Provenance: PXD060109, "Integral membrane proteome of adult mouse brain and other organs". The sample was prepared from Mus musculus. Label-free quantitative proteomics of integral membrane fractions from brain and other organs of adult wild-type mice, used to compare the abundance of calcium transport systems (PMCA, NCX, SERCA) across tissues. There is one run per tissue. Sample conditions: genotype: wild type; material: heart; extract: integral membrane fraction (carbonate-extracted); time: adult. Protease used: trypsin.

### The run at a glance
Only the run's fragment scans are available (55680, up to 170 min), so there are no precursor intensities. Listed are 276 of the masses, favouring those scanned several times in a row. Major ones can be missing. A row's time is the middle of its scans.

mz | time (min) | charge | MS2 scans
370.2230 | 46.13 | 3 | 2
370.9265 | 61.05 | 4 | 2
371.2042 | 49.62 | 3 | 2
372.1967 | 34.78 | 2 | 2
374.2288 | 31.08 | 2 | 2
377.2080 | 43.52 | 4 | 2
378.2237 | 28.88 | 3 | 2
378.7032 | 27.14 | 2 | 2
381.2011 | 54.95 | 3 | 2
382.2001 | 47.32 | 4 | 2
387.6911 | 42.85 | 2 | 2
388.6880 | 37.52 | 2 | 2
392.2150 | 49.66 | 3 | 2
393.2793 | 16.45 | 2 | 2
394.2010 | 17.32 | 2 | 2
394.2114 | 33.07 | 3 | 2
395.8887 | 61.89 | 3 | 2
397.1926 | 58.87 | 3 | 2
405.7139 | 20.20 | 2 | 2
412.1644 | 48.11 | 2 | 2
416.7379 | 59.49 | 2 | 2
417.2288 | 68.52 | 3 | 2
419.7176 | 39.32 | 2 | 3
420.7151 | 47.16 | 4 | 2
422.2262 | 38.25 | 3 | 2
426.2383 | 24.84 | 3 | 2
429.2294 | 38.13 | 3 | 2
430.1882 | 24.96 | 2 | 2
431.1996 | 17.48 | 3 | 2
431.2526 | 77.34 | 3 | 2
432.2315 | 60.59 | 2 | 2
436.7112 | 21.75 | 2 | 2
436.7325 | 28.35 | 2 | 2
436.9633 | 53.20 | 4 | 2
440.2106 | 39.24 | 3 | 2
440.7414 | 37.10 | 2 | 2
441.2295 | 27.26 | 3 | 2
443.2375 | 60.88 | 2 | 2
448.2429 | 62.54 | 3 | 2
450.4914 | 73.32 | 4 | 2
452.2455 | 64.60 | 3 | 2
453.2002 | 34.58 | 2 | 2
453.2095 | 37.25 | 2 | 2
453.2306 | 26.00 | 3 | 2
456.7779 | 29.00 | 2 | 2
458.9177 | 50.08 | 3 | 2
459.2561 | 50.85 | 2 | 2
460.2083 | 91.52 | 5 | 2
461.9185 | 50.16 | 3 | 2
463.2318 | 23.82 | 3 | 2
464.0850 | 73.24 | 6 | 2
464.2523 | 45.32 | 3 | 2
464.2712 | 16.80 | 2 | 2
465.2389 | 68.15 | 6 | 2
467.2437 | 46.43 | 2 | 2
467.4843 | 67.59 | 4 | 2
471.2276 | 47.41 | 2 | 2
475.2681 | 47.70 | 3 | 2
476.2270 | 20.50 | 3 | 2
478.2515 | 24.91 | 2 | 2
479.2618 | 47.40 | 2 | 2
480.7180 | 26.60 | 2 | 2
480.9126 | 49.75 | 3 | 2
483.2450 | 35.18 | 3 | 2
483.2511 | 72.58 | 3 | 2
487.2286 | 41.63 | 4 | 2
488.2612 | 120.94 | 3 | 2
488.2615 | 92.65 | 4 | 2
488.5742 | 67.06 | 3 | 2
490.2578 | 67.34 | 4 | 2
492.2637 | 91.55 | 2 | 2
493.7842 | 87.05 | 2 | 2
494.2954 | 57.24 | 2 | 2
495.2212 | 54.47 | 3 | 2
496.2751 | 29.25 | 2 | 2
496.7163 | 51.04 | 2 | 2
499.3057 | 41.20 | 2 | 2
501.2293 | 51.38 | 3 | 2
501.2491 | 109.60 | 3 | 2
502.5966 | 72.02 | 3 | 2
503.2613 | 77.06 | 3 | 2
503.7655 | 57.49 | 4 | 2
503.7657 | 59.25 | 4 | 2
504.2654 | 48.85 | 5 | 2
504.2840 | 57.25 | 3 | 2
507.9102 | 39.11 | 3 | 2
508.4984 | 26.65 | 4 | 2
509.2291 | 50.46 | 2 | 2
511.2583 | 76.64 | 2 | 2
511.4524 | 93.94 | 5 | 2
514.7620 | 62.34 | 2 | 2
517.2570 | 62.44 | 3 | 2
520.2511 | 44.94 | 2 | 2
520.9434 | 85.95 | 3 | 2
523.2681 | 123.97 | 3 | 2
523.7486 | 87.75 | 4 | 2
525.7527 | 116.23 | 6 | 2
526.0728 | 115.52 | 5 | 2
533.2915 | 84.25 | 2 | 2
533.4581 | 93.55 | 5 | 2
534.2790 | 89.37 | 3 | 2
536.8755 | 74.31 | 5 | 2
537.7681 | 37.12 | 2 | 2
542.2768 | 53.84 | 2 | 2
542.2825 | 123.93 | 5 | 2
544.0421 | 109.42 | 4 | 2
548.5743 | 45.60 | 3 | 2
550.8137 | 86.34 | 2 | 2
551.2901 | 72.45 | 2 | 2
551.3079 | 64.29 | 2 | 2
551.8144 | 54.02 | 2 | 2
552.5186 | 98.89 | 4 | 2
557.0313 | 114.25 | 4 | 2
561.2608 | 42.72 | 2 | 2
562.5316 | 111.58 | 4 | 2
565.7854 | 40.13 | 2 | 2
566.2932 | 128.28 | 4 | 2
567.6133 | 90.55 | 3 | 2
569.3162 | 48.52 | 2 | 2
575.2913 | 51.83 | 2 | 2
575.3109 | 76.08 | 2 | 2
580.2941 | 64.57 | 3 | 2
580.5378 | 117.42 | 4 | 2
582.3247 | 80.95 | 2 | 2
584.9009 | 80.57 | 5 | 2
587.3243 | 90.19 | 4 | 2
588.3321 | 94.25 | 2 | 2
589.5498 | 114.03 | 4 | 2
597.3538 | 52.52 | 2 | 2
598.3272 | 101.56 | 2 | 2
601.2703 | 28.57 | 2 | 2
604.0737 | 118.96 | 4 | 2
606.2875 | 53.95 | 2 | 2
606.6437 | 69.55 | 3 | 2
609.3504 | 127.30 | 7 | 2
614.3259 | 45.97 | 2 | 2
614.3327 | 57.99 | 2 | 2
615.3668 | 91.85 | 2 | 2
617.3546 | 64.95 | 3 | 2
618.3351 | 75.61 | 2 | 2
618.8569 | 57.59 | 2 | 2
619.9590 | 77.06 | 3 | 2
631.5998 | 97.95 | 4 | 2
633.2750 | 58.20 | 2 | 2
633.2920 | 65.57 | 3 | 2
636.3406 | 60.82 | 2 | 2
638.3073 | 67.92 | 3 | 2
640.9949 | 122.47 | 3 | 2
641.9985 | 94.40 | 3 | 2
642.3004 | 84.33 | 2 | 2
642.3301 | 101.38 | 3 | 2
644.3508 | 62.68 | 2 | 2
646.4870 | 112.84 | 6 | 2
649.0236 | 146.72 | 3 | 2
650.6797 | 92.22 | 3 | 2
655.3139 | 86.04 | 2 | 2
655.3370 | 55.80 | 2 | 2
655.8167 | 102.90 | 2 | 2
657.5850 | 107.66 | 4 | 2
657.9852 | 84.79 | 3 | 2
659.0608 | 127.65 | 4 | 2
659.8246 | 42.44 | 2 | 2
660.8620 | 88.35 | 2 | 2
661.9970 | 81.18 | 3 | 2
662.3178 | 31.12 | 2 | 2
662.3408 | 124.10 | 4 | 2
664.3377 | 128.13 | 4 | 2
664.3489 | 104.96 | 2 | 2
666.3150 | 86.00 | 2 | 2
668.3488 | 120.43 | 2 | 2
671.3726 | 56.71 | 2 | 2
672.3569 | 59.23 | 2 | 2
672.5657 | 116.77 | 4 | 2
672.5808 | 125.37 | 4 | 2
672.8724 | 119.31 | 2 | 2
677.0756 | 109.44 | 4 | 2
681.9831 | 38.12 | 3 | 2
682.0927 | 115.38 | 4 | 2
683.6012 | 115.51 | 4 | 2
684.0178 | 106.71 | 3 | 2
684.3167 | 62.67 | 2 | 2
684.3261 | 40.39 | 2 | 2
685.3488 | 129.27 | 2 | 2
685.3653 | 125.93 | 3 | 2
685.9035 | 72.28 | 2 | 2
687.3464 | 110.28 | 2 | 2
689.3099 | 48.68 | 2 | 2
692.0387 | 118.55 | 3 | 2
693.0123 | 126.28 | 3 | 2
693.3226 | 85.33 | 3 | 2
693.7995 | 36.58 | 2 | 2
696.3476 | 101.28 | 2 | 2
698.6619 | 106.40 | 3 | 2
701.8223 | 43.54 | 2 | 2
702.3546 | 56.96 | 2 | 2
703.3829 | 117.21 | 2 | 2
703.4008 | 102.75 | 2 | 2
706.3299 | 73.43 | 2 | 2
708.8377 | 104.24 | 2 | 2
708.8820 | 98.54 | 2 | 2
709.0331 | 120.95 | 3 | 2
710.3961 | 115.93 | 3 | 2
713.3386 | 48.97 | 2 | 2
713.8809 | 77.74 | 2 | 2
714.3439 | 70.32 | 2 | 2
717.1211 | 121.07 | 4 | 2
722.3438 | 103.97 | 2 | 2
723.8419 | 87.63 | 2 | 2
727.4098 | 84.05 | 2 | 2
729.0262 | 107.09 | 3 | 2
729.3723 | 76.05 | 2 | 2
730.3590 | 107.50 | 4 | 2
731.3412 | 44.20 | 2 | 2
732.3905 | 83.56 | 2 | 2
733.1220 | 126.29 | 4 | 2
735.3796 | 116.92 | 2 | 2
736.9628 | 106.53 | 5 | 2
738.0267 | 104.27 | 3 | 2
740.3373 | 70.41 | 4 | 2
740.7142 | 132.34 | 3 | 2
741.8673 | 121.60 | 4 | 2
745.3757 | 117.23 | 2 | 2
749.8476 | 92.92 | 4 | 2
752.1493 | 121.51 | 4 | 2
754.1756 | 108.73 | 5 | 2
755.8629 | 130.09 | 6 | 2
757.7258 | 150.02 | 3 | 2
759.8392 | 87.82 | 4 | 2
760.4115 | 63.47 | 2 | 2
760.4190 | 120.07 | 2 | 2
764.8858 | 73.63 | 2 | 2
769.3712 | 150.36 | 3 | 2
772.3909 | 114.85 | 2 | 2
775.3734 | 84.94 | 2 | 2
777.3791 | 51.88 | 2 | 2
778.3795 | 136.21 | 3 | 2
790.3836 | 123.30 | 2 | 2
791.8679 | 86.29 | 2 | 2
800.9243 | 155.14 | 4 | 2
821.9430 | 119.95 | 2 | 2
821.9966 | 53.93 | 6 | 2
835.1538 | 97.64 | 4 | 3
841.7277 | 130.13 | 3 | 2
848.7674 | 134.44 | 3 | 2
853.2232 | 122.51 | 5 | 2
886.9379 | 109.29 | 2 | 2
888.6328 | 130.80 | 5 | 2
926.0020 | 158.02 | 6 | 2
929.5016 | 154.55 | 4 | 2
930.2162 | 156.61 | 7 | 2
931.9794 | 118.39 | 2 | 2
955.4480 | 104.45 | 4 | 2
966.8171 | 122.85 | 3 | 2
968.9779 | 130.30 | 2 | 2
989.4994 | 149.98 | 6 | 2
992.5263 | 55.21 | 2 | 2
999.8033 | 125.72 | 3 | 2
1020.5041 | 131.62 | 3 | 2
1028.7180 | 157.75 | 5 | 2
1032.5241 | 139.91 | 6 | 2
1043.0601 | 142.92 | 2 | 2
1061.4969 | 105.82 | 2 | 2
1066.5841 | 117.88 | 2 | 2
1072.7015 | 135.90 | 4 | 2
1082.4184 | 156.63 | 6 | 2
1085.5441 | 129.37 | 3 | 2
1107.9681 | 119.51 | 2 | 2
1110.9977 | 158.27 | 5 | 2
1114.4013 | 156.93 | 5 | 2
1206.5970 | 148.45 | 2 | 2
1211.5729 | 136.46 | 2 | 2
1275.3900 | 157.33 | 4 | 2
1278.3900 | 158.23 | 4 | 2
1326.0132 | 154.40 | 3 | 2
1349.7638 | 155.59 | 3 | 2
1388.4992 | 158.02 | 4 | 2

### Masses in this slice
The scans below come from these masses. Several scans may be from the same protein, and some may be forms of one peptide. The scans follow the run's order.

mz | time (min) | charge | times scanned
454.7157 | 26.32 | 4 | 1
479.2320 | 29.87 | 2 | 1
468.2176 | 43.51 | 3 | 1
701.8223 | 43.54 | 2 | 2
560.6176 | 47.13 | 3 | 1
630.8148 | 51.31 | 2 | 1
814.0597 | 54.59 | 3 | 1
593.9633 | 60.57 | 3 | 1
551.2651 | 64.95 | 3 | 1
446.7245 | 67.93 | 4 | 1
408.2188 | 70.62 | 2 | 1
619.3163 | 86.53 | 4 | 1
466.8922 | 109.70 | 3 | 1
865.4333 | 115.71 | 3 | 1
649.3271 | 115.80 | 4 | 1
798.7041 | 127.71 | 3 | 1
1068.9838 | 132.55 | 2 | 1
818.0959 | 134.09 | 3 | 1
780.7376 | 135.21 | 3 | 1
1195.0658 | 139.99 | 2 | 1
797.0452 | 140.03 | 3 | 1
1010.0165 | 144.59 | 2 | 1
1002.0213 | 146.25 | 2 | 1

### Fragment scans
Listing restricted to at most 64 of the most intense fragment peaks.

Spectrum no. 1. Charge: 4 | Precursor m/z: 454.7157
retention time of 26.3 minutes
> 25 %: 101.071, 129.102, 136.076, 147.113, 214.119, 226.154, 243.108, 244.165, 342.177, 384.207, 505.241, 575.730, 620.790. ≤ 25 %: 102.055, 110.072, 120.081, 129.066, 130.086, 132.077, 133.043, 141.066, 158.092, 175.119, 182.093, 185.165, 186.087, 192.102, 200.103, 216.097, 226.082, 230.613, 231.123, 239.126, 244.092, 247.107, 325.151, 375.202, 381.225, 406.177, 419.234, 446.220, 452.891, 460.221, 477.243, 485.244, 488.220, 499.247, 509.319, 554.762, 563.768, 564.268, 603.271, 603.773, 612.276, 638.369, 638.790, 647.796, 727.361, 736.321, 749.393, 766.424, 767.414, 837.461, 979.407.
Labelled peaks: 147.113 -> y1, 244.165 -> y2, 381.225 -> y3, 509.319 -> y4, 638.369 -> y5, 766.424 -> y6, 837.461 -> y7, 419.234 -> y7++, 499.247 -> y8++, 563.768 -> y9++, 620.790 -> y10++, 214.119 -> b2, 342.177 -> b3, 505.241 -> b4, 129.102 -> y1-H2O, 130.086 -> y1-NH3, 226.154 -> y2-H2O, 749.393 -> y6-NH3, 375.202 -> y6-NH3++, 554.762 -> y9-H2O++, 612.276 -> y10-NH3++, 647.796 -> y11-NH3++, 325.151 -> b3-NH3, 488.220 -> b4-NH3, 477.243 -> a4, 158.092 -> internal AN-CO, 186.087 -> internal AN, 200.103 -> internal AQ, 216.097 -> internal NE-CO, 226.082 -> internal NE-H2O, 243.108 -> internal NQ, 244.092 -> internal NE, 101.071 -> imm. Q, 102.055 -> imm. E, 110.072 -> imm. H, 133.043 -> imm. C(cam), 136.076 -> imm. Y, 564.268 -> y9++ isotope
ID: VNQYANEC[Carbamidomethyl]AQEKHPK
Est. probability: 99%
Alternatives: none close
Source protein: Spectrin alpha chain, erythrocytic 1 (Spta1, P08032)

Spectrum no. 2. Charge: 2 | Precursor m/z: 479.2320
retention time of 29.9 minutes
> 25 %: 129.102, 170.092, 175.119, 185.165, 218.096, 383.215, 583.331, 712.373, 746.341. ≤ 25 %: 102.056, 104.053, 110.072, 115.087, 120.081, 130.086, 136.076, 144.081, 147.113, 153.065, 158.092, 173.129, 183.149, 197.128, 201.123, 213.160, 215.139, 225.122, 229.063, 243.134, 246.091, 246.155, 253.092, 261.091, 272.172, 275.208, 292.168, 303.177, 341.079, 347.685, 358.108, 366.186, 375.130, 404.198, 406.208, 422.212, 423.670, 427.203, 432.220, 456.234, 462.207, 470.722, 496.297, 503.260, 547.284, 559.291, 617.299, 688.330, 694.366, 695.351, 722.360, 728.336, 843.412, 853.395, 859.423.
Labelled peaks: 175.119 -> y1, 246.155 -> y2, 383.215 -> y3, 496.297 -> y4, 583.331 -> y5, 292.168 -> y5++, 712.373 -> y6, 843.412 -> y7, 422.212 -> y7++, 246.091 -> b2, 375.130 -> b3, 158.092 -> y1-NH3, 366.186 -> y3-NH3, 694.366 -> y6-H2O, 695.351 -> y6-NH3, 347.685 -> y6-H2O++, 229.063 -> b2-NH3, 358.108 -> b3-NH3, 218.096 -> a2, 470.722 -> precursor-NH3++, 173.129 -> internal SL-CO, 201.123 -> internal SL, 261.091 -> internal ME, 102.056 -> imm. E, 104.053 -> imm. M, 110.072 -> imm. H
ID: NMESLHAR
Est. probability: 99%
Alternatives: none close
Source protein: Spectrin alpha chain, erythrocytic 1 (Spta1, P08032)

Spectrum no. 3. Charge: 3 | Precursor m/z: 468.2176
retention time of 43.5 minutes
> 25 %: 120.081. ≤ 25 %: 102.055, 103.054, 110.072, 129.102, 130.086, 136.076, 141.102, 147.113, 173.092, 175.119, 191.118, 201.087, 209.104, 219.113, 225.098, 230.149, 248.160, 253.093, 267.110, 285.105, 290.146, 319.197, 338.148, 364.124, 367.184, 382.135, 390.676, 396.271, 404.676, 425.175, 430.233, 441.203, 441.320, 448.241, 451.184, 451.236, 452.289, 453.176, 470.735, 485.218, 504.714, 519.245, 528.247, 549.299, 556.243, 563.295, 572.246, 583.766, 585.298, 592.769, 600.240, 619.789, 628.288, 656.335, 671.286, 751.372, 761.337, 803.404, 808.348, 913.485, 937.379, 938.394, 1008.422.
Labelled peaks: 147.113 -> y1, 248.160 -> y2, 319.197 -> y3, 448.241 -> y4, 585.298 -> y5, 656.335 -> y6, 803.404 -> y7, 470.735 -> y8++, 528.247 -> y9++, 592.769 -> y10++, 628.288 -> y11++, 219.113 -> b2, 600.240 -> b5, 129.102 -> y1-H2O, 130.086 -> y1-NH3, 230.149 -> y2-H2O, 430.233 -> y4-H2O, 519.245 -> y9-H2O++, 583.766 -> y10-H2O++, 191.118 -> a2, 572.246 -> a5, 173.092 -> internal AT, 201.087 -> internal AE, 209.104 -> internal AH, 225.098 -> internal DH-CO, 253.093 -> internal DH, 267.110 -> internal HE, 338.148 -> internal AHE, 364.124 -> internal EDH-H2O, 382.135 -> internal EDH, 102.055 -> imm. E, 110.072 -> imm. H, 120.081 -> imm. F
ID: FAEDHFAHEATK
Est. probability: 99%
Alternatives: none close
Source protein: Spectrin alpha chain, erythrocytic 1 (Spta1, P08032)

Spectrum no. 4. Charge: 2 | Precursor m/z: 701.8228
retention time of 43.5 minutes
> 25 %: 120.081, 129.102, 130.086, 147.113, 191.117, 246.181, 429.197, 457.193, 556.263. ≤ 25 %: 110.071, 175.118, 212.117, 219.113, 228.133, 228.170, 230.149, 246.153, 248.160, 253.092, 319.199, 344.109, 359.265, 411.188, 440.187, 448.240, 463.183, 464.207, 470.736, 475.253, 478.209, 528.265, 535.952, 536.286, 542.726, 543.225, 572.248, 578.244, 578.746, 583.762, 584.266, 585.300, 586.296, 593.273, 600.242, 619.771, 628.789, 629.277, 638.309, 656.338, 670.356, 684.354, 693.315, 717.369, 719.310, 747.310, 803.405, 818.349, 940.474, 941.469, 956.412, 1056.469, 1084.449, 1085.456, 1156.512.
Same neutral mass as scan 3, in a different charge state and at about the same time. The peaks in common include that scan's y1, y2, y3, y4, y5, y6, y7 and y8++.
Labelled peaks: 147.113 -> y1, 248.160 -> y2, 319.199 -> y3, 448.240 -> y4, 585.300 -> y5, 656.338 -> y6, 803.405 -> y7, 940.474 -> y8, 470.736 -> y8++, 219.113 -> b2, 463.183 -> b4, 600.242 -> b5, 747.310 -> b6, 818.349 -> b7, 478.209 -> b8++, 1084.449 -> b9, 542.726 -> b9++, 578.244 -> b10++, 129.102 -> y1-H2O, 130.086 -> y1-NH3, 230.149 -> y2-H2O, 583.762 -> y10-H2O++, 619.771 -> b11-H2O++, 191.117 -> a2, 572.248 -> a5, 693.315 -> precursor-NH3++, 253.092 -> internal DH, 110.071 -> imm. H, 120.081 -> imm. F, 543.225 -> b9++ isotope, 578.746 -> b10++ isotope
ID: FAEDHFAHEATK
Est. probability: 99%
Alternatives: none close
Source protein: Spectrin alpha chain, erythrocytic 1 (Spta1, P08032)

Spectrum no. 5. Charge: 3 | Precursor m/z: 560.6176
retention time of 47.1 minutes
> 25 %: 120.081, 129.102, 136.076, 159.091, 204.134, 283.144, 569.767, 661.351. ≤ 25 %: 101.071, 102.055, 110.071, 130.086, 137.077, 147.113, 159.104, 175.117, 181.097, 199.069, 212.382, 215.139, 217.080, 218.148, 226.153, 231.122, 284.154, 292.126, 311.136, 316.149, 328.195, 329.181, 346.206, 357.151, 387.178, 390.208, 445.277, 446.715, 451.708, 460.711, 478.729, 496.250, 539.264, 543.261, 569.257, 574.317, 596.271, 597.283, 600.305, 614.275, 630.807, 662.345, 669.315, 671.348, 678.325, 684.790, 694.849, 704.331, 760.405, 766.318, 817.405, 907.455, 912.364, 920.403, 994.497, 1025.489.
Labelled peaks: 147.113 -> y1, 218.148 -> y2, 346.206 -> y3, 445.277 -> y4, 574.317 -> y5, 661.351 -> y6, 760.405 -> y7, 994.497 -> y9, 630.807 -> y11++, 694.849 -> y12++, 292.126 -> b2, 387.178 -> b6++, 920.403 -> b7, 460.711 -> b7++, 129.102 -> y1-H2O, 130.086 -> y1-NH3, 328.195 -> y3-H2O, 329.181 -> y3-NH3, 539.264 -> b4-H2O, 451.708 -> b7-H2O++, 199.069 -> internal ES-H2O, 217.080 -> internal ES, 316.149 -> internal VSE, 101.071 -> imm. Q, 102.055 -> imm. E, 110.071 -> imm. H, 120.081 -> imm. F, 136.076 -> imm. Y, 137.077 -> imm. Y isotope
ID: YQKHESFVSEVQAK
Est. probability: 99%
Alternatives: none close
Source protein: Spectrin alpha chain, erythrocytic 1 (Spta1, P08032)

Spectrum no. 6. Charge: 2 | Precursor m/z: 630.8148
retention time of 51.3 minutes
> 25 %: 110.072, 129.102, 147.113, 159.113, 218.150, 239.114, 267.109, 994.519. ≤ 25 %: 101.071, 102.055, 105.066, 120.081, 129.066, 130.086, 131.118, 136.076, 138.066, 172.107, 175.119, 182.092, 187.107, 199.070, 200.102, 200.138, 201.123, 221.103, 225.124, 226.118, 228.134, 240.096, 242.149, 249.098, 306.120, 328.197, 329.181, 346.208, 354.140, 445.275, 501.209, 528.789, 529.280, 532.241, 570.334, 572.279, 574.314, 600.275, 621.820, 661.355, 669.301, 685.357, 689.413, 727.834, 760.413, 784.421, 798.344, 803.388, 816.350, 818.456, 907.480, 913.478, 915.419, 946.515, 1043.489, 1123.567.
Compared with scan 5, the neutral mass is about 419.22 Da lighter. The peaks in common include scan 5's y1, y2, y3, y4, y5, y6, y7 and y9.
Labelled peaks: 147.113 -> y1, 218.150 -> y2, 346.208 -> y3, 445.275 -> y4, 574.314 -> y5, 661.355 -> y6, 760.413 -> y7, 907.480 -> y8, 994.519 -> y9, 1123.567 -> y10, 267.109 -> b2, 354.140 -> b3, 501.209 -> b4, 600.275 -> b5, 816.350 -> b7, 915.419 -> b8, 1043.489 -> b9, 129.102 -> y1-H2O, 130.086 -> y1-NH3, 200.138 -> y2-H2O, 201.123 -> y2-NH3, 328.197 -> y3-H2O, 329.181 -> y3-NH3, 249.098 -> b2-H2O, 669.301 -> b6-H2O, 798.344 -> b7-H2O, 239.114 -> a2, 572.279 -> a5, 159.113 -> internal VS-CO, 172.107 -> internal QA-CO, 187.107 -> internal VS, 200.102 -> internal QA, 228.134 -> internal VQ, 101.071 -> imm. Q, 102.055 -> imm. E, 110.072 -> imm. H, 120.081 -> imm. F
ID: HESFVSEVQAK
Est. probability: 99%
Alternatives: none close
Source protein: Spectrin alpha chain, erythrocytic 1 (Spta1, P08032)

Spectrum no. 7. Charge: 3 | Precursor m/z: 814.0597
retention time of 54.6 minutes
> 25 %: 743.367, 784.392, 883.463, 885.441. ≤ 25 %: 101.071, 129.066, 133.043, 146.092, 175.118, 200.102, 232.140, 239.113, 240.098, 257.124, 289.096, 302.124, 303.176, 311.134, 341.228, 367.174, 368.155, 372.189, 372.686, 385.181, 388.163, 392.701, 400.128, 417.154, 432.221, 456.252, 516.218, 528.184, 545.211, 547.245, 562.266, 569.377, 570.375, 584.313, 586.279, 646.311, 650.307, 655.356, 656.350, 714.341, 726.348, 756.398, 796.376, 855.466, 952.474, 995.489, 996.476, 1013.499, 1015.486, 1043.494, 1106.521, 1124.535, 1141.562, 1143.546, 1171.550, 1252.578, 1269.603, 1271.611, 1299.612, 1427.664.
Labelled peaks: 175.118 -> y1, 232.140 -> y2, 303.176 -> y3, 432.221 -> y4, 547.245 -> y5, 646.311 -> y6, 743.367 -> y7, 372.189 -> y7++, 885.441 -> y9, 1013.499 -> y10, 1141.562 -> y11, 1269.603 -> y12, 341.228 -> b3, 456.252 -> b4, 584.313 -> b5, 655.356 -> b6, 784.392 -> b7, 392.701 -> b7++, 883.463 -> b8, 1043.494 -> b9, 1171.550 -> b10, 586.279 -> b10++, 1299.612 -> b11, 650.307 -> b11++, 1427.664 -> b12, 714.341 -> b12++, 726.348 -> y7-NH3, 995.489 -> y10-H2O, 996.476 -> y10-NH3, 1124.535 -> y11-NH3, 1252.578 -> y12-NH3, 756.398 -> a7, 855.466 -> a8, 1271.611 -> a11, 129.066 -> internal AG, 200.102 -> internal QA, 257.124 -> internal QQ, 289.096 -> internal C[Carbamidomethyl]Q, 385.181 -> internal QQQ, 388.163 -> internal VC[Carbamidomethyl]Q, 417.154 -> internal C[Carbamidomethyl]QQ, 545.211 -> internal C[Carbamidomethyl]QQQ, 101.071 -> imm. Q, 133.043 -> imm. C(cam)
ID: ALRDQAEVC[Carbamidomethyl]QQQQAAPVDEAGR
Est. probability: 99%
Alternatives: none close
Source protein: Spectrin alpha chain, erythrocytic 1 (Spta1, P08032)

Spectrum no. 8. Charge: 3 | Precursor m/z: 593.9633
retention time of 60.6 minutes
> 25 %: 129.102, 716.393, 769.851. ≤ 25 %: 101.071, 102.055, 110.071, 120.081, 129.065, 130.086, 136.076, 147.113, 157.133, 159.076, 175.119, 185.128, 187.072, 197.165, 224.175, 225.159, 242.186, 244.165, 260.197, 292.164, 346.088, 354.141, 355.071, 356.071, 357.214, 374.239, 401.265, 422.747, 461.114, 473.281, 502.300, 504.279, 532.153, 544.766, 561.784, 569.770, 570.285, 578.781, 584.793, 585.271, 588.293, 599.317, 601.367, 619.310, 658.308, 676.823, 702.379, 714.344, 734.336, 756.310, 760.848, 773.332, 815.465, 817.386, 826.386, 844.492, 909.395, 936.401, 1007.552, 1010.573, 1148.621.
Labelled peaks: 147.113 -> y1, 260.197 -> y2, 374.239 -> y3, 502.300 -> y4, 601.367 -> y5, 716.393 -> y6, 844.492 -> y7, 422.747 -> y7++, 1007.552 -> y8, 504.279 -> y8++, 561.784 -> y9++, 619.310 -> y10++, 676.823 -> y11++, 734.336 -> y12++, 769.851 -> y13++, 826.386 -> y14++, 242.186 -> b2, 658.308 -> b6, 773.332 -> b7, 936.401 -> b8, 760.848 -> b13++, 817.386 -> b14++, 129.102 -> y1-H2O, 130.086 -> y1-NH3, 357.214 -> y3-NH3, 224.175 -> b2-H2O, 225.159 -> b2-NH3, 756.310 -> b7-NH3, 588.293 -> precursor-NH3+++, 157.133 -> internal LA-CO, 159.076 -> internal AD-CO, 185.128 -> internal LA, 187.072 -> internal AD, 292.164 -> internal YK, 346.088 -> internal DDD, 461.114 -> internal DDDD, 101.071 -> imm. Q, 136.076 -> imm. Y
ID: KLADDDDYKDVQNLK
Est. probability: 99%
Alternatives: none close
Source protein: Spectrin alpha chain, erythrocytic 1 (Spta1, P08032)

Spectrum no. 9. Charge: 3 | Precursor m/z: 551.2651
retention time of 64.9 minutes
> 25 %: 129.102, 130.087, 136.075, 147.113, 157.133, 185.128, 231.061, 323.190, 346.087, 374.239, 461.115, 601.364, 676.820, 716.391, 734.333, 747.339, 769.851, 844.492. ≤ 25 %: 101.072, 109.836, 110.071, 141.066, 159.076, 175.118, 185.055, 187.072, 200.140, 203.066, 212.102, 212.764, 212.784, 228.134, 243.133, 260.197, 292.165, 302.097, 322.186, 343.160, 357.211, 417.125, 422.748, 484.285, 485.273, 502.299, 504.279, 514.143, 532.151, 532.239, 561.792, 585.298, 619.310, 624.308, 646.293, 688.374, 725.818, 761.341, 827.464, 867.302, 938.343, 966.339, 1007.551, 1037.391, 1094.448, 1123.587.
Relative to scan 8, this peptide measures about 128.09 Da lighter. Recurring here: that scan's y7++, y8, y8++, y9++, y10++, y11++, y12++ and y13++.
Labelled peaks: 147.113 -> y1, 260.197 -> y2, 374.239 -> y3, 502.299 -> y4, 601.364 -> y5, 716.391 -> y6, 844.492 -> y7, 422.748 -> y7++, 1007.551 -> y8, 504.279 -> y8++, 561.792 -> y9++, 619.310 -> y10++, 676.820 -> y11++, 734.333 -> y12++, 769.851 -> y13++, 185.128 -> b2, 129.102 -> y1-H2O, 130.087 -> y1-NH3, 357.211 -> y3-NH3, 484.285 -> y4-H2O, 485.273 -> y4-NH3, 827.464 -> y7-NH3, 725.818 -> y12-NH3++, 761.341 -> y13-NH3++, 157.133 -> a2, 159.076 -> internal AD-CO, 187.072 -> internal AD, 200.140 -> internal VQ-CO, 203.066 -> internal DD-CO, 228.134 -> internal VQ, 231.061 -> internal DD, 292.165 -> internal YK, 302.097 -> internal ADD, 343.160 -> internal DVQ, 346.087 -> internal DDD, 417.125 -> internal ADDD, 461.115 -> internal DDDD, 101.072 -> imm. Q, 136.075 -> imm. Y
ID: LADDDDYKDVQNLK
Est. probability: 99%
Alternatives: none close
Source protein: Spectrin alpha chain, erythrocytic 1 (Spta1, P08032)

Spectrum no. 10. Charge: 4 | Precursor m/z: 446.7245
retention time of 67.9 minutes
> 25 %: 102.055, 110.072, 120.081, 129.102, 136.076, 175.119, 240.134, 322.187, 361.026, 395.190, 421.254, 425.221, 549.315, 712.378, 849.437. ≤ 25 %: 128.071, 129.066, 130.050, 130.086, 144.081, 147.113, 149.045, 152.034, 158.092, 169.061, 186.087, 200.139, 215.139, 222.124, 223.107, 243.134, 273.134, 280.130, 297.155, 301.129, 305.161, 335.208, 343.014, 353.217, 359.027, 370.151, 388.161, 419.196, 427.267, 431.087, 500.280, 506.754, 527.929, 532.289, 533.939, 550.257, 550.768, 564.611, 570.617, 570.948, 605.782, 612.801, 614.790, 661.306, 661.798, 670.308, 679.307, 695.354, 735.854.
Labelled peaks: 175.119 -> y1, 322.187 -> y2, 421.254 -> y3, 549.315 -> y4, 712.378 -> y5, 849.437 -> y6, 425.221 -> y6++, 506.754 -> y7++, 614.790 -> y9++, 679.307 -> y10++, 735.854 -> y11++, 186.087 -> b2, 427.267 -> b4, 305.161 -> y2-NH3, 532.289 -> y4-NH3, 695.354 -> y5-NH3, 605.782 -> y9-H2O++, 670.308 -> y10-H2O++, 169.061 -> b2-NH3, 297.155 -> b3-NH3, 158.092 -> a2, 215.139 -> internal LE-CO, 243.134 -> internal LE, 273.134 -> internal YH-CO, 301.129 -> internal YH, 370.151 -> internal SYH-H2O, 388.161 -> internal SYH, 102.055 -> imm. E, 110.072 -> imm. H, 120.081 -> imm. F, 136.076 -> imm. Y
ID: GQKLEESYHYQVFR
Est. probability: 99%
Alternatives: none close
Source protein: Spectrin alpha chain, erythrocytic 1 (Spta1, P08032)

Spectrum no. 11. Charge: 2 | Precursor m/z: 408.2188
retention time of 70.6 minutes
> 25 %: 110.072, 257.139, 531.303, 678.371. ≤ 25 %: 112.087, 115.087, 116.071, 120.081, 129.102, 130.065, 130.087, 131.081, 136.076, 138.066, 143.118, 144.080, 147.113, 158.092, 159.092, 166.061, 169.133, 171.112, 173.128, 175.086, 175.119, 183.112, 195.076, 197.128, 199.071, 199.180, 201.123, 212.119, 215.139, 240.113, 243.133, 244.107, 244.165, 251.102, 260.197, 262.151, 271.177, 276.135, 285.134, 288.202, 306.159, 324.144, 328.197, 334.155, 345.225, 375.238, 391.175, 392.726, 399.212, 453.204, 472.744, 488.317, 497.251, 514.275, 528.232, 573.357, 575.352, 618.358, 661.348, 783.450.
Labelled peaks: 175.119 -> y1, 262.151 -> y2, 375.238 -> y3, 488.317 -> y4, 575.352 -> y5, 158.092 -> y1-NH3, 399.212 -> precursor-H2O++, 112.087 -> imm. R-NH3
ID: [Gln->pyro-Glu]-QESLLSR
Est. probability: 80%
Alternatives: other 20%
Source protein: Spectrin alpha chain, erythrocytic 1 (Spta1, P08032), if the peptide is right

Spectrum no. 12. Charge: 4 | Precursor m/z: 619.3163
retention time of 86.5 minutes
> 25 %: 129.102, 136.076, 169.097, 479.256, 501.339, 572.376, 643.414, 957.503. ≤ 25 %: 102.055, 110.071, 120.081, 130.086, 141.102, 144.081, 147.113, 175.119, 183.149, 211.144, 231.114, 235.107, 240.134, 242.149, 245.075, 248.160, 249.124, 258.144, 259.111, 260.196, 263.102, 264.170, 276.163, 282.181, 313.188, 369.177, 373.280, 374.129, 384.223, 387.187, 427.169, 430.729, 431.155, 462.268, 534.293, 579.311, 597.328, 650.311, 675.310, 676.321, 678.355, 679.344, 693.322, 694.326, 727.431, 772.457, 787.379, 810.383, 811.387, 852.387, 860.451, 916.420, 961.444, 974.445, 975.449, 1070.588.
Labelled peaks: 147.113 -> y1, 260.196 -> y2, 373.280 -> y3, 501.339 -> y5, 572.376 -> y6, 643.414 -> y7, 772.457 -> y8, 258.144 -> b2, 387.187 -> b3, 597.328 -> b5, 787.379 -> b14++, 916.420 -> b16++, 129.102 -> y1-H2O, 130.086 -> y1-NH3, 240.134 -> b2-H2O, 369.177 -> b3-H2O, 579.311 -> b5-H2O, 102.055 -> a1, 242.149 -> internal GAL, 313.188 -> internal AGAL, 136.076 -> imm. Y
ID: EKEPIVDNKNYGADEEAAGALLK
Est. probability: 99%
Alternatives: none close
Source protein: Spectrin alpha chain, erythrocytic 1 (Spta1, P08032)

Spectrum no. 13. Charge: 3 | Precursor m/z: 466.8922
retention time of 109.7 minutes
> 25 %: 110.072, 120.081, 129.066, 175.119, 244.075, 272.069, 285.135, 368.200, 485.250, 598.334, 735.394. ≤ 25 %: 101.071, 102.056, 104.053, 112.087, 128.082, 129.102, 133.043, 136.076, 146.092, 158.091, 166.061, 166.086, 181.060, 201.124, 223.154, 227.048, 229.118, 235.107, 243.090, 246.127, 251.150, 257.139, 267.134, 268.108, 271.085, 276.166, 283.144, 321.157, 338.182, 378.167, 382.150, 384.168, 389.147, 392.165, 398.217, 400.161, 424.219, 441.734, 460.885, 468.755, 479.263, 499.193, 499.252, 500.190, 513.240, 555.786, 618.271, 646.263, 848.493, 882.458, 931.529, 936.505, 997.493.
Labelled peaks: 175.119 -> y1, 338.182 -> y2, 485.250 -> y3, 598.334 -> y4, 735.394 -> y5, 368.200 -> y5++, 882.458 -> y6, 441.734 -> y6++, 997.493 -> y7, 499.252 -> y7++, 555.786 -> y8++, 158.091 -> y1-NH3, 321.157 -> y2-NH3, 271.085 -> b2-H2O, 272.069 -> b2-NH3, 384.168 -> b3-H2O, 499.193 -> b4-H2O, 646.263 -> b5-H2O, 392.165 -> b6-H2O++, 101.071 -> a1, 460.885 -> precursor-H2O+++, 201.124 -> internal LD-CO, 223.154 -> internal HL-CO, 229.118 -> internal LD, 251.150 -> internal HL, 257.139 -> internal FH-CO, 285.135 -> internal FH, 389.147 -> internal C[Carbamidomethyl]LD, 398.217 -> internal FHL, 400.161 -> internal DFH, 110.072 -> imm. H, 112.087 -> imm. R-NH3, 120.081 -> imm. F, 133.043 -> imm. C(cam), 136.076 -> imm. Y
ID: QC[Carbamidomethyl]LDFHLFYR
Est. probability: 99%
Alternatives: none close
Source protein: Spectrin alpha chain, erythrocytic 1 (Spta1, P08032)

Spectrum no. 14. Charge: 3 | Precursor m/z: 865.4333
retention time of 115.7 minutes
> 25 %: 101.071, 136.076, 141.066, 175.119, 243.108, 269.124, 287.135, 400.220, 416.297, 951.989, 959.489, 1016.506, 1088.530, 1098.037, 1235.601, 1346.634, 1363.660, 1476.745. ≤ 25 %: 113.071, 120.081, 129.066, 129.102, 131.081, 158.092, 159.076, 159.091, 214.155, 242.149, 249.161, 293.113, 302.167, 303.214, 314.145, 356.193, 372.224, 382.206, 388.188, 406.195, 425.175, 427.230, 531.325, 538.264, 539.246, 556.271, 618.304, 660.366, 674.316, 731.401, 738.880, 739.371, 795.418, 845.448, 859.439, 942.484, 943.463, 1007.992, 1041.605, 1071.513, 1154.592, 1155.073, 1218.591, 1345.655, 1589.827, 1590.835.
Labelled peaks: 175.119 -> y1, 303.214 -> y2, 416.297 -> y3, 531.325 -> y4, 660.366 -> y5, 731.401 -> y6, 845.448 -> y7, 959.489 -> y8, 1088.530 -> y9, 1235.601 -> y10, 618.304 -> y10++, 1363.660 -> y11, 1476.745 -> y12, 738.880 -> y12++, 1589.827 -> y13, 795.418 -> y13++, 859.439 -> y14++, 951.989 -> y16++, 1016.506 -> y17++, 1098.037 -> y18++, 1154.592 -> y19++, 159.076 -> b2, 287.135 -> b3, 400.220 -> b4, 158.092 -> y1-NH3, 1071.513 -> y9-NH3, 1345.655 -> y11-H2O, 1346.634 -> y11-NH3, 943.463 -> y16-NH3++, 1007.992 -> y17-NH3++, 141.066 -> b2-H2O, 269.124 -> b3-H2O, 382.206 -> b4-H2O, 674.316 -> b6-H2O, 131.081 -> a2, 372.224 -> a4, 214.155 -> internal QL-CO, 242.149 -> internal QL, 243.108 -> internal NQ, 293.113 -> internal YE, 314.145 -> internal ANQ, 356.193 -> internal NQL, 388.188 -> internal LYE-H2O, 406.195 -> internal LYE, 427.230 -> internal ANQL, 101.071 -> imm. Q, 120.081 -> imm. F, 136.076 -> imm. Y, 1590.835 -> y13 isotope
ID: GTQLYEANQLLQFENNAEDLKR
Est. probability: 99%
Alternatives: none close
Source protein: Spectrin alpha chain, erythrocytic 1 (Spta1, P08032)

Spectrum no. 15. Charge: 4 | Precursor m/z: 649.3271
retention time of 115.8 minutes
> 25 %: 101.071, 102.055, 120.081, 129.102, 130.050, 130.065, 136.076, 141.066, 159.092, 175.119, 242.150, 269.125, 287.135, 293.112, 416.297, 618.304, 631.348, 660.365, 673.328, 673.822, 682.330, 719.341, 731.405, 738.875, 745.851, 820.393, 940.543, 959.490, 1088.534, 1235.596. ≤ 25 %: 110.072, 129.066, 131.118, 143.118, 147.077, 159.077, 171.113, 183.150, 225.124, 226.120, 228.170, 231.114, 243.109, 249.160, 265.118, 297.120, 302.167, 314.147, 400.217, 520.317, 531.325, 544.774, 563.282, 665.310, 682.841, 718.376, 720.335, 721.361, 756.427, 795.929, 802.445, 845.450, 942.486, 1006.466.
Same neutral mass as scan 14, at another charge and at about the same time. Recurring here: that scan's y5, y6, y7, y8, y9, y10, y10++ and y12++.
Labelled peaks: 175.119 -> y1, 416.297 -> y3, 531.325 -> y4, 660.365 -> y5, 731.405 -> y6, 845.450 -> y7, 959.490 -> y8, 1088.534 -> y9, 544.774 -> y9++, 1235.596 -> y10, 618.304 -> y10++, 682.330 -> y11++, 738.875 -> y12++, 159.077 -> b2, 287.135 -> b3, 400.217 -> b4, 563.282 -> b5, 673.328 -> y11-H2O++, 673.822 -> y11-NH3++, 141.066 -> b2-H2O, 269.125 -> b3-H2O, 242.150 -> internal QL, 243.109 -> internal NQ, 265.118 -> internal YE-CO, 293.112 -> internal YE, 314.147 -> internal ANQ, 101.071 -> imm. Q, 102.055 -> imm. E, 120.081 -> imm. F, 136.076 -> imm. Y
ID: GTQLYEANQLLQFENNAEDLKR
Est. probability: 99%
Alternatives: none close
Source protein: Spectrin alpha chain, erythrocytic 1 (Spta1, P08032)

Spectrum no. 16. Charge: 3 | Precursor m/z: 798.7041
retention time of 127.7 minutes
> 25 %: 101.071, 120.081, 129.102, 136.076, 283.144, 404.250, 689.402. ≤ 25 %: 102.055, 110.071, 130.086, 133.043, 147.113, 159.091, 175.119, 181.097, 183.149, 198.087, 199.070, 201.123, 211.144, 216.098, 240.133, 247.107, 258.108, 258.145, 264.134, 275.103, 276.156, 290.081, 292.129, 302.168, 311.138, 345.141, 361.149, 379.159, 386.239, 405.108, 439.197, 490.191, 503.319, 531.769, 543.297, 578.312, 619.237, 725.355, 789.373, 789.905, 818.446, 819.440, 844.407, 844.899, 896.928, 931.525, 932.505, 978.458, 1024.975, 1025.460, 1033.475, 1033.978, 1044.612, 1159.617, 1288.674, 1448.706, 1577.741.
Labelled peaks: 147.113 -> y1, 276.156 -> y2, 404.250 -> y3, 503.319 -> y4, 689.402 -> y5, 818.446 -> y6, 931.525 -> y7, 1044.612 -> y8, 1288.674 -> y10, 1448.706 -> y11, 1577.741 -> y12, 789.373 -> y12++, 896.928 -> y14++, 978.458 -> y15++, 311.138 -> b2, 439.197 -> b3, 129.102 -> y1-H2O, 130.086 -> y1-NH3, 258.145 -> y2-H2O, 386.239 -> y3-H2O, 844.407 -> y13-H2O++, 844.899 -> y13-NH3++, 1033.475 -> y16-H2O++, 1033.978 -> y16-NH3++, 283.144 -> a2, 198.087 -> internal SQ-H2O, 216.098 -> internal SQ, 258.108 -> internal QE, 264.134 -> internal YQ-CO, 290.081 -> internal EC[Carbamidomethyl], 292.129 -> internal YQ, 345.141 -> internal SQE, 361.149 -> internal QYS-H2O, 379.159 -> internal QYS, 405.108 -> internal C[Carbamidomethyl]ED, 543.297 -> internal EWVK, 101.071 -> imm. Q, 102.055 -> imm. E, 120.081 -> imm. F, 133.043 -> imm. C(cam), 136.076 -> imm. Y, 159.091 -> imm. W
ID: FYQYSQEC[Carbamidomethyl]EDILEWVKEK
Est. probability: 99%
Alternatives: none close
Source protein: Spectrin alpha chain, erythrocytic 1 (Spta1, P08032)

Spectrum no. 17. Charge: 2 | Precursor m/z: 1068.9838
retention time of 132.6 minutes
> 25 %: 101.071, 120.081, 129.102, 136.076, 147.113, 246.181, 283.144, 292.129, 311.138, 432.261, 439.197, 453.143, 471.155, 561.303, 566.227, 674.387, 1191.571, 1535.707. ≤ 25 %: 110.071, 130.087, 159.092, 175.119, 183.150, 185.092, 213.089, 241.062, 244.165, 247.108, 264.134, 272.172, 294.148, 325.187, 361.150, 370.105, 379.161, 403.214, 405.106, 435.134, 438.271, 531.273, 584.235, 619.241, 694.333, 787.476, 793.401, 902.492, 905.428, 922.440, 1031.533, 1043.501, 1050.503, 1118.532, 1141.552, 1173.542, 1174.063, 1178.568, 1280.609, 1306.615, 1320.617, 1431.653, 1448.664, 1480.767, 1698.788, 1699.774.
Compared with scan 16, the neutral mass is about 257.14 Da lighter. Shared peaks include scan 16's b2, b3 and y1. Shifted by that mass: scan 16's y4 to 246.181 (y2 here), y5 to 432.261 (y3 here), y6 to 561.303 (y4 here), y7 to 674.387 (y5 here), y8 to 787.476 (y6 here).
Labelled peaks: 147.113 -> y1, 246.181 -> y2, 432.261 -> y3, 561.303 -> y4, 674.387 -> y5, 787.476 -> y6, 902.492 -> y7, 1031.533 -> y8, 1191.571 -> y9, 1320.617 -> y10, 1448.664 -> y11, 1535.707 -> y12, 311.138 -> b2, 439.197 -> b3, 129.102 -> y1-H2O, 130.087 -> y1-NH3, 1431.653 -> y11-NH3, 283.144 -> a2, 264.134 -> internal YQ-CO, 292.129 -> internal YQ, 361.150 -> internal QYS-H2O, 379.161 -> internal QYS, 405.106 -> internal C[Carbamidomethyl]ED, 101.071 -> imm. Q, 120.081 -> imm. F, 136.076 -> imm. Y, 159.092 -> imm. W
ID: FYQYSQEC[Carbamidomethyl]EDILEWVK
Est. probability: 99%
Alternatives: none close
Source protein: Spectrin alpha chain, erythrocytic 1 (Spta1, P08032)

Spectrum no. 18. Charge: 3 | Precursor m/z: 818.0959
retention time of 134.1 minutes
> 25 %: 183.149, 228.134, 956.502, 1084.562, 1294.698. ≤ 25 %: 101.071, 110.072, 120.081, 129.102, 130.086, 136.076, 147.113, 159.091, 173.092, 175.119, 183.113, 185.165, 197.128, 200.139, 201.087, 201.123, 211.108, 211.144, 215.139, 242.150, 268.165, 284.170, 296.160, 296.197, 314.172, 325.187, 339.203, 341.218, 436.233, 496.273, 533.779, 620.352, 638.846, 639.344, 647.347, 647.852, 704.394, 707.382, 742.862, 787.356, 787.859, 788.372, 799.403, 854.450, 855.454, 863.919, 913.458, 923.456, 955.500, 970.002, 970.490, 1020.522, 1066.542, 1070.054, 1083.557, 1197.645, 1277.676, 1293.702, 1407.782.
Labelled peaks: 147.113 -> y1, 284.170 -> y2, 1197.645 -> y9, 742.862 -> y12++, 799.403 -> y13++, 913.458 -> y15++, 970.002 -> y16++, 1020.522 -> y17++, 1070.054 -> y18++, 201.087 -> b2, 314.172 -> b3, 129.102 -> y1-H2O, 130.086 -> y1-NH3, 296.160 -> b3-H2O, 496.273 -> b5-H2O, 173.092 -> a2, 110.072 -> imm. H, 159.091 -> imm. W
ID: EAIVTLVELGDDWERTEVLHK
Est. probability: 99%
Alternatives: none close
Source protein: Spectrin alpha chain, erythrocytic 1 (Spta1, P08032)
Apparently also in the isolation window: INLPIQTFSALNFR (2+, m/z 817.46): 175.119 -> y1, 228.134 -> b2, 341.218 -> b3, 436.233 -> y3, 620.352 -> y5, 707.382 -> y6, 854.450 -> y7, 955.500 -> y8, 1083.557 -> y9, 1293.702 -> y11

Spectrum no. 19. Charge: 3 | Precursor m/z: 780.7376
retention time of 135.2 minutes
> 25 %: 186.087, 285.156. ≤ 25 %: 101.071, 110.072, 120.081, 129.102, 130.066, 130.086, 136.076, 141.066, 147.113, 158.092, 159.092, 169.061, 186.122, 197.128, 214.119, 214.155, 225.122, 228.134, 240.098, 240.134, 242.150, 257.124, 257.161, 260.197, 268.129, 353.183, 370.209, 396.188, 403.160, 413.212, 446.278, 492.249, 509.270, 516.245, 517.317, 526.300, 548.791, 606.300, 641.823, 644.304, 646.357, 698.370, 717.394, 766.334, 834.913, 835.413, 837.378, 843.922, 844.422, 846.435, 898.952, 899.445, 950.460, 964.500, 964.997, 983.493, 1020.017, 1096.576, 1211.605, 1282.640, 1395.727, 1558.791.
Labelled peaks: 147.113 -> y1, 260.197 -> y2, 446.278 -> y3, 517.317 -> y4, 646.357 -> y5, 717.394 -> y6, 846.435 -> y7, 983.493 -> y8, 492.249 -> y8++, 1096.576 -> y9, 548.791 -> y9++, 1211.605 -> y10, 606.300 -> y10++, 1282.640 -> y11, 641.823 -> y11++, 1395.727 -> y12, 698.370 -> y12++, 1558.791 -> y13, 843.922 -> y14++, 964.500 -> y16++, 186.087 -> b2, 285.156 -> b3, 413.212 -> b4, 526.300 -> b5, 129.102 -> y1-H2O, 130.086 -> y1-NH3, 834.913 -> y14-H2O++, 835.413 -> y14-NH3++, 898.952 -> y15-H2O++, 899.445 -> y15-NH3++, 1020.017 -> y17-NH3++, 169.061 -> b2-NH3, 268.129 -> b3-NH3, 396.188 -> b4-NH3, 509.270 -> b5-NH3, 158.092 -> a2, 257.161 -> a3, 186.122 -> internal NV-CO, 214.119 -> internal NV, 214.155 -> internal QL-CO, 228.134 -> internal VQ, 242.150 -> internal QL, 257.124 -> internal QQ, 370.209 -> internal QLQ, 101.071 -> imm. Q, 110.072 -> imm. H, 136.076 -> imm. Y, 159.092 -> imm. W, 844.422 -> y14++ isotope, 964.997 -> y16++ isotope
ID: ANVQLQQYLADLHEAEAWIK
Est. probability: 99%
Alternatives: none close
Source protein: Spectrin alpha chain, erythrocytic 1 (Spta1, P08032)

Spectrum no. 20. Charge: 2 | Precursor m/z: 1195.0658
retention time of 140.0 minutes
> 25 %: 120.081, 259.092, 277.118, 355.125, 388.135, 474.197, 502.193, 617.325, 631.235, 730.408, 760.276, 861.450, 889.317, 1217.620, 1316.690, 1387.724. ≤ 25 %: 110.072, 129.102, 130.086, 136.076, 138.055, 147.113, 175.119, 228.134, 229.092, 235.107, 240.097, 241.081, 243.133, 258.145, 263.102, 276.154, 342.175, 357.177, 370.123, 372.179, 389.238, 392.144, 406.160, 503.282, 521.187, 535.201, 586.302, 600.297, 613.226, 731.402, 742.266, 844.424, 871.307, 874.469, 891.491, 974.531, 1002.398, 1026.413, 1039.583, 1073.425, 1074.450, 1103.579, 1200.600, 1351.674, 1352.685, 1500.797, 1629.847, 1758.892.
Labelled peaks: 147.113 -> y1, 276.154 -> y2, 389.238 -> y3, 503.282 -> y4, 617.325 -> y5, 730.408 -> y6, 861.450 -> y7, 974.531 -> y8, 1103.579 -> y9, 1217.620 -> y10, 1316.690 -> y11, 1387.724 -> y12, 1500.797 -> y13, 1629.847 -> y14, 1758.892 -> y15, 240.097 -> b2, 355.125 -> b3, 502.193 -> b4, 631.235 -> b5, 760.276 -> b6, 889.317 -> b7, 1002.398 -> b8, 129.102 -> y1-H2O, 130.086 -> y1-NH3, 258.145 -> y2-H2O, 600.297 -> y5-NH3, 844.424 -> y7-NH3, 1200.600 -> y10-NH3, 613.226 -> b5-H2O, 742.266 -> b6-H2O, 871.307 -> b7-H2O, 474.197 -> a4, 228.134 -> internal LN, 229.092 -> internal NN, 235.107 -> internal DF-CO, 241.081 -> internal EE-H2O, 243.133 -> internal EL, 259.092 -> internal EE, 263.102 -> internal DF, 277.118 -> internal FE, 342.175 -> internal LNN, 357.177 -> internal NEI, 370.123 -> internal EEE-H2O, 388.135 -> internal EEE, 392.144 -> internal DFE, 406.160 -> internal FEE, 521.187 -> internal DFEE, 535.201 -> internal FEEE, 120.081 -> imm. F
ID: [Gln->pyro-Glu]-QQDFEEELAVNEIMLNNLEK
Est. probability: 99%
Alternatives: none close
Source protein: Spectrin alpha chain, erythrocytic 1 (Spta1, P08032)

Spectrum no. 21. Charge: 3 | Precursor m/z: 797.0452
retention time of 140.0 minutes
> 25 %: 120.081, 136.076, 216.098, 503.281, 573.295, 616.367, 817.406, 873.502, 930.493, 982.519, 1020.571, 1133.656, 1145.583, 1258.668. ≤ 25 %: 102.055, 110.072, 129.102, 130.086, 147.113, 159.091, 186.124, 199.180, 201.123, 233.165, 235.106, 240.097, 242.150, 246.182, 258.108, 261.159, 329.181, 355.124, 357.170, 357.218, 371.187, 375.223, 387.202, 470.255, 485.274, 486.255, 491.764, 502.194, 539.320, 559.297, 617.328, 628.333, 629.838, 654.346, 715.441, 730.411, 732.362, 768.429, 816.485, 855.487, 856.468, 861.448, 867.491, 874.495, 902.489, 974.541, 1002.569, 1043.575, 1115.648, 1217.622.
The same neutral mass as scan 20, at another charge and at about the same time. Recurring here: scan 20's b4, y1, y4, y5, y6, y7, y8 and y10.
Labelled peaks: 147.113 -> y1, 503.281 -> y4, 617.328 -> y5, 730.411 -> y6, 861.448 -> y7, 974.541 -> y8, 1217.622 -> y10, 240.097 -> b2, 355.124 -> b3, 502.194 -> b4, 129.102 -> y1-H2O, 130.086 -> y1-NH3, 485.274 -> y4-H2O, 486.255 -> y4-NH3, 102.055 -> imm. E, 120.081 -> imm. F
ID: [Gln->pyro-Glu]-QQDFEEELAVNEIMLNNLEK
Est. probability: 99%
Alternatives: none close
Source protein: Spectrin alpha chain, erythrocytic 1 (Spta1, P08032)

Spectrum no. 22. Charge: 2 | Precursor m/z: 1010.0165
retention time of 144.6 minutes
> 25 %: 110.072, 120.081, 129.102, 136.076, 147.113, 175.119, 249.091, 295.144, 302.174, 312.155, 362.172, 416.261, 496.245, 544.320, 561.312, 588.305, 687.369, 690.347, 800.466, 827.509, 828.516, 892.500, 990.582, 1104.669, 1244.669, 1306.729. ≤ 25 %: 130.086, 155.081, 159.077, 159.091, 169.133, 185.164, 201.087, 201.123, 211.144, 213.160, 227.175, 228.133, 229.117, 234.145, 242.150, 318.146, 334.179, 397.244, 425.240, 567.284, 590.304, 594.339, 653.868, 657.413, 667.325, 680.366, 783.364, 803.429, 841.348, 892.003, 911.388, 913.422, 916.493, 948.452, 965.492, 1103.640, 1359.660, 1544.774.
Labelled peaks: 147.113 -> y1, 690.347 -> y5, 803.429 -> y6, 1244.669 -> y10, 1544.774 -> y13, 249.091 -> b2, 362.172 -> b3, 129.102 -> y1-H2O, 130.086 -> y1-NH3, 334.179 -> a3, 159.091 -> imm. W
ID: M[Oxidation]TILANDWAALLELWDK
Est. probability: 99%
Alternatives: none close
Source protein: Spectrin alpha chain, erythrocytic 1 (Spta1, P08032)

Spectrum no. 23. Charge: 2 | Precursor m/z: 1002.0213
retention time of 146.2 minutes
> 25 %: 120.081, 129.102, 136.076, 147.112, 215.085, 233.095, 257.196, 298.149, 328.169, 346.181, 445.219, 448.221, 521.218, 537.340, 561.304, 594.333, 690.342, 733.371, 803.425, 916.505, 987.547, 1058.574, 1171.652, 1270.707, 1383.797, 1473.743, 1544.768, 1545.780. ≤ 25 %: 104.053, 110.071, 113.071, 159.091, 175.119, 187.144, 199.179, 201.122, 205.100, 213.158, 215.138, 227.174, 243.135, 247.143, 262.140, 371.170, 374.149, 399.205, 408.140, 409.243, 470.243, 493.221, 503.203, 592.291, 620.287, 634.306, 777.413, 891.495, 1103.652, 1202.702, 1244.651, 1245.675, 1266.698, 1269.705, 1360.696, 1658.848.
Relative to scan 22, this peptide measures about 15.99 Da lighter. Shared peaks include scan 22's y1, y5, y6, y10 and y13. Moved by the same mass: scan 22's b2 to 233.095, b3 to 346.181.
Labelled peaks: 147.112 -> y1, 262.140 -> y2, 448.221 -> y3, 561.304 -> y4, 690.342 -> y5, 803.425 -> y6, 916.505 -> y7, 987.547 -> y8, 1058.574 -> y9, 1244.651 -> y10, 1473.743 -> y12, 1544.768 -> y13, 233.095 -> b2, 346.181 -> b3, 129.102 -> y1-H2O, 215.085 -> b2-H2O, 328.169 -> b3-H2O, 205.100 -> a2, 104.053 -> imm. M, 159.091 -> imm. W, 1545.780 -> y13 isotope
ID: MTILANDWAALLELWDK
Est. probability: 99%
Alternatives: none close
Source protein: Spectrin alpha chain, erythrocytic 1 (Spta1, P08032)
Apparently also in the isolation window: GMGGAFVLVLYDEIKKYV (2+, m/z 1001.54): 374.149 -> b5, 409.243 -> y3, 521.218 -> b6, 537.340 -> y4, 620.287 -> b7, 733.371 -> b8, 1269.705 -> y10

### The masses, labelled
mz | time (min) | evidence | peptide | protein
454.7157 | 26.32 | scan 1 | VNQYANEC[Carbamidomethyl]AQEKHPK | Spta1
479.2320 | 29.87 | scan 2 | NMESLHAR | Spta1
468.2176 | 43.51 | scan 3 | FAEDHFAHEATK | Spta1
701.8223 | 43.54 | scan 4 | FAEDHFAHEATK | Spta1
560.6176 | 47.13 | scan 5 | YQKHESFVSEVQAK | Spta1
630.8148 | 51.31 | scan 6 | HESFVSEVQAK | Spta1
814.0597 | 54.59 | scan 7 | ALRDQAEVC[Carbamidomethyl]QQQQAAPVDEAGR | Spta1
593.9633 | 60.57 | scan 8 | KLADDDDYKDVQNLK | Spta1
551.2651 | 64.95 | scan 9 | LADDDDYKDVQNLK | Spta1
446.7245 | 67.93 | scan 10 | GQKLEESYHYQVFR | Spta1
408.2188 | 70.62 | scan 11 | [Gln->pyro-Glu]-QESLLSR (uncertain) | Spta1, if the peptide is right
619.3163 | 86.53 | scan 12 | EKEPIVDNKNYGADEEAAGALLK | Spta1
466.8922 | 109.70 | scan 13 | QC[Carbamidomethyl]LDFHLFYR | Spta1
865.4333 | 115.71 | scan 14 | GTQLYEANQLLQFENNAEDLKR | Spta1
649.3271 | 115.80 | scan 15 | GTQLYEANQLLQFENNAEDLKR | Spta1
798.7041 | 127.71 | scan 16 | FYQYSQEC[Carbamidomethyl]EDILEWVKEK | Spta1
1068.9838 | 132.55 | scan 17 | FYQYSQEC[Carbamidomethyl]EDILEWVK | Spta1
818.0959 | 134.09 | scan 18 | EAIVTLVELGDDWERTEVLHK | Spta1
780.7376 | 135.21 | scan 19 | ANVQLQQYLADLHEAEAWIK | Spta1
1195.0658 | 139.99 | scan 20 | [Gln->pyro-Glu]-QQDFEEELAVNEIMLNNLEK | Spta1
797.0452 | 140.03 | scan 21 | [Gln->pyro-Glu]-QQDFEEELAVNEIMLNNLEK | Spta1
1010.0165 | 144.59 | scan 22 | M[Oxidation]TILANDWAALLELWDK | Spta1
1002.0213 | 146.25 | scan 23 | MTILANDWAALLELWDK | Spta1

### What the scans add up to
- Scans 1, 2, 3, 4, 5, 6, 7, 8, 9, 10, 12, 13, 14, 15, 16, 17, 18, 19, 20, 21, 22 and 23: 18 peptides of Spectrin alpha chain, erythrocytic 1 (Spta1, P08032). These scans cover residues 45-58, 89-102, 117-128, 158-196, 215-229, 449-465, 472-481, 601-615, 621-640, 678-699, 878-885, 895-937 and 955-976 of its 2415 residues. Scan 11 may belong here too.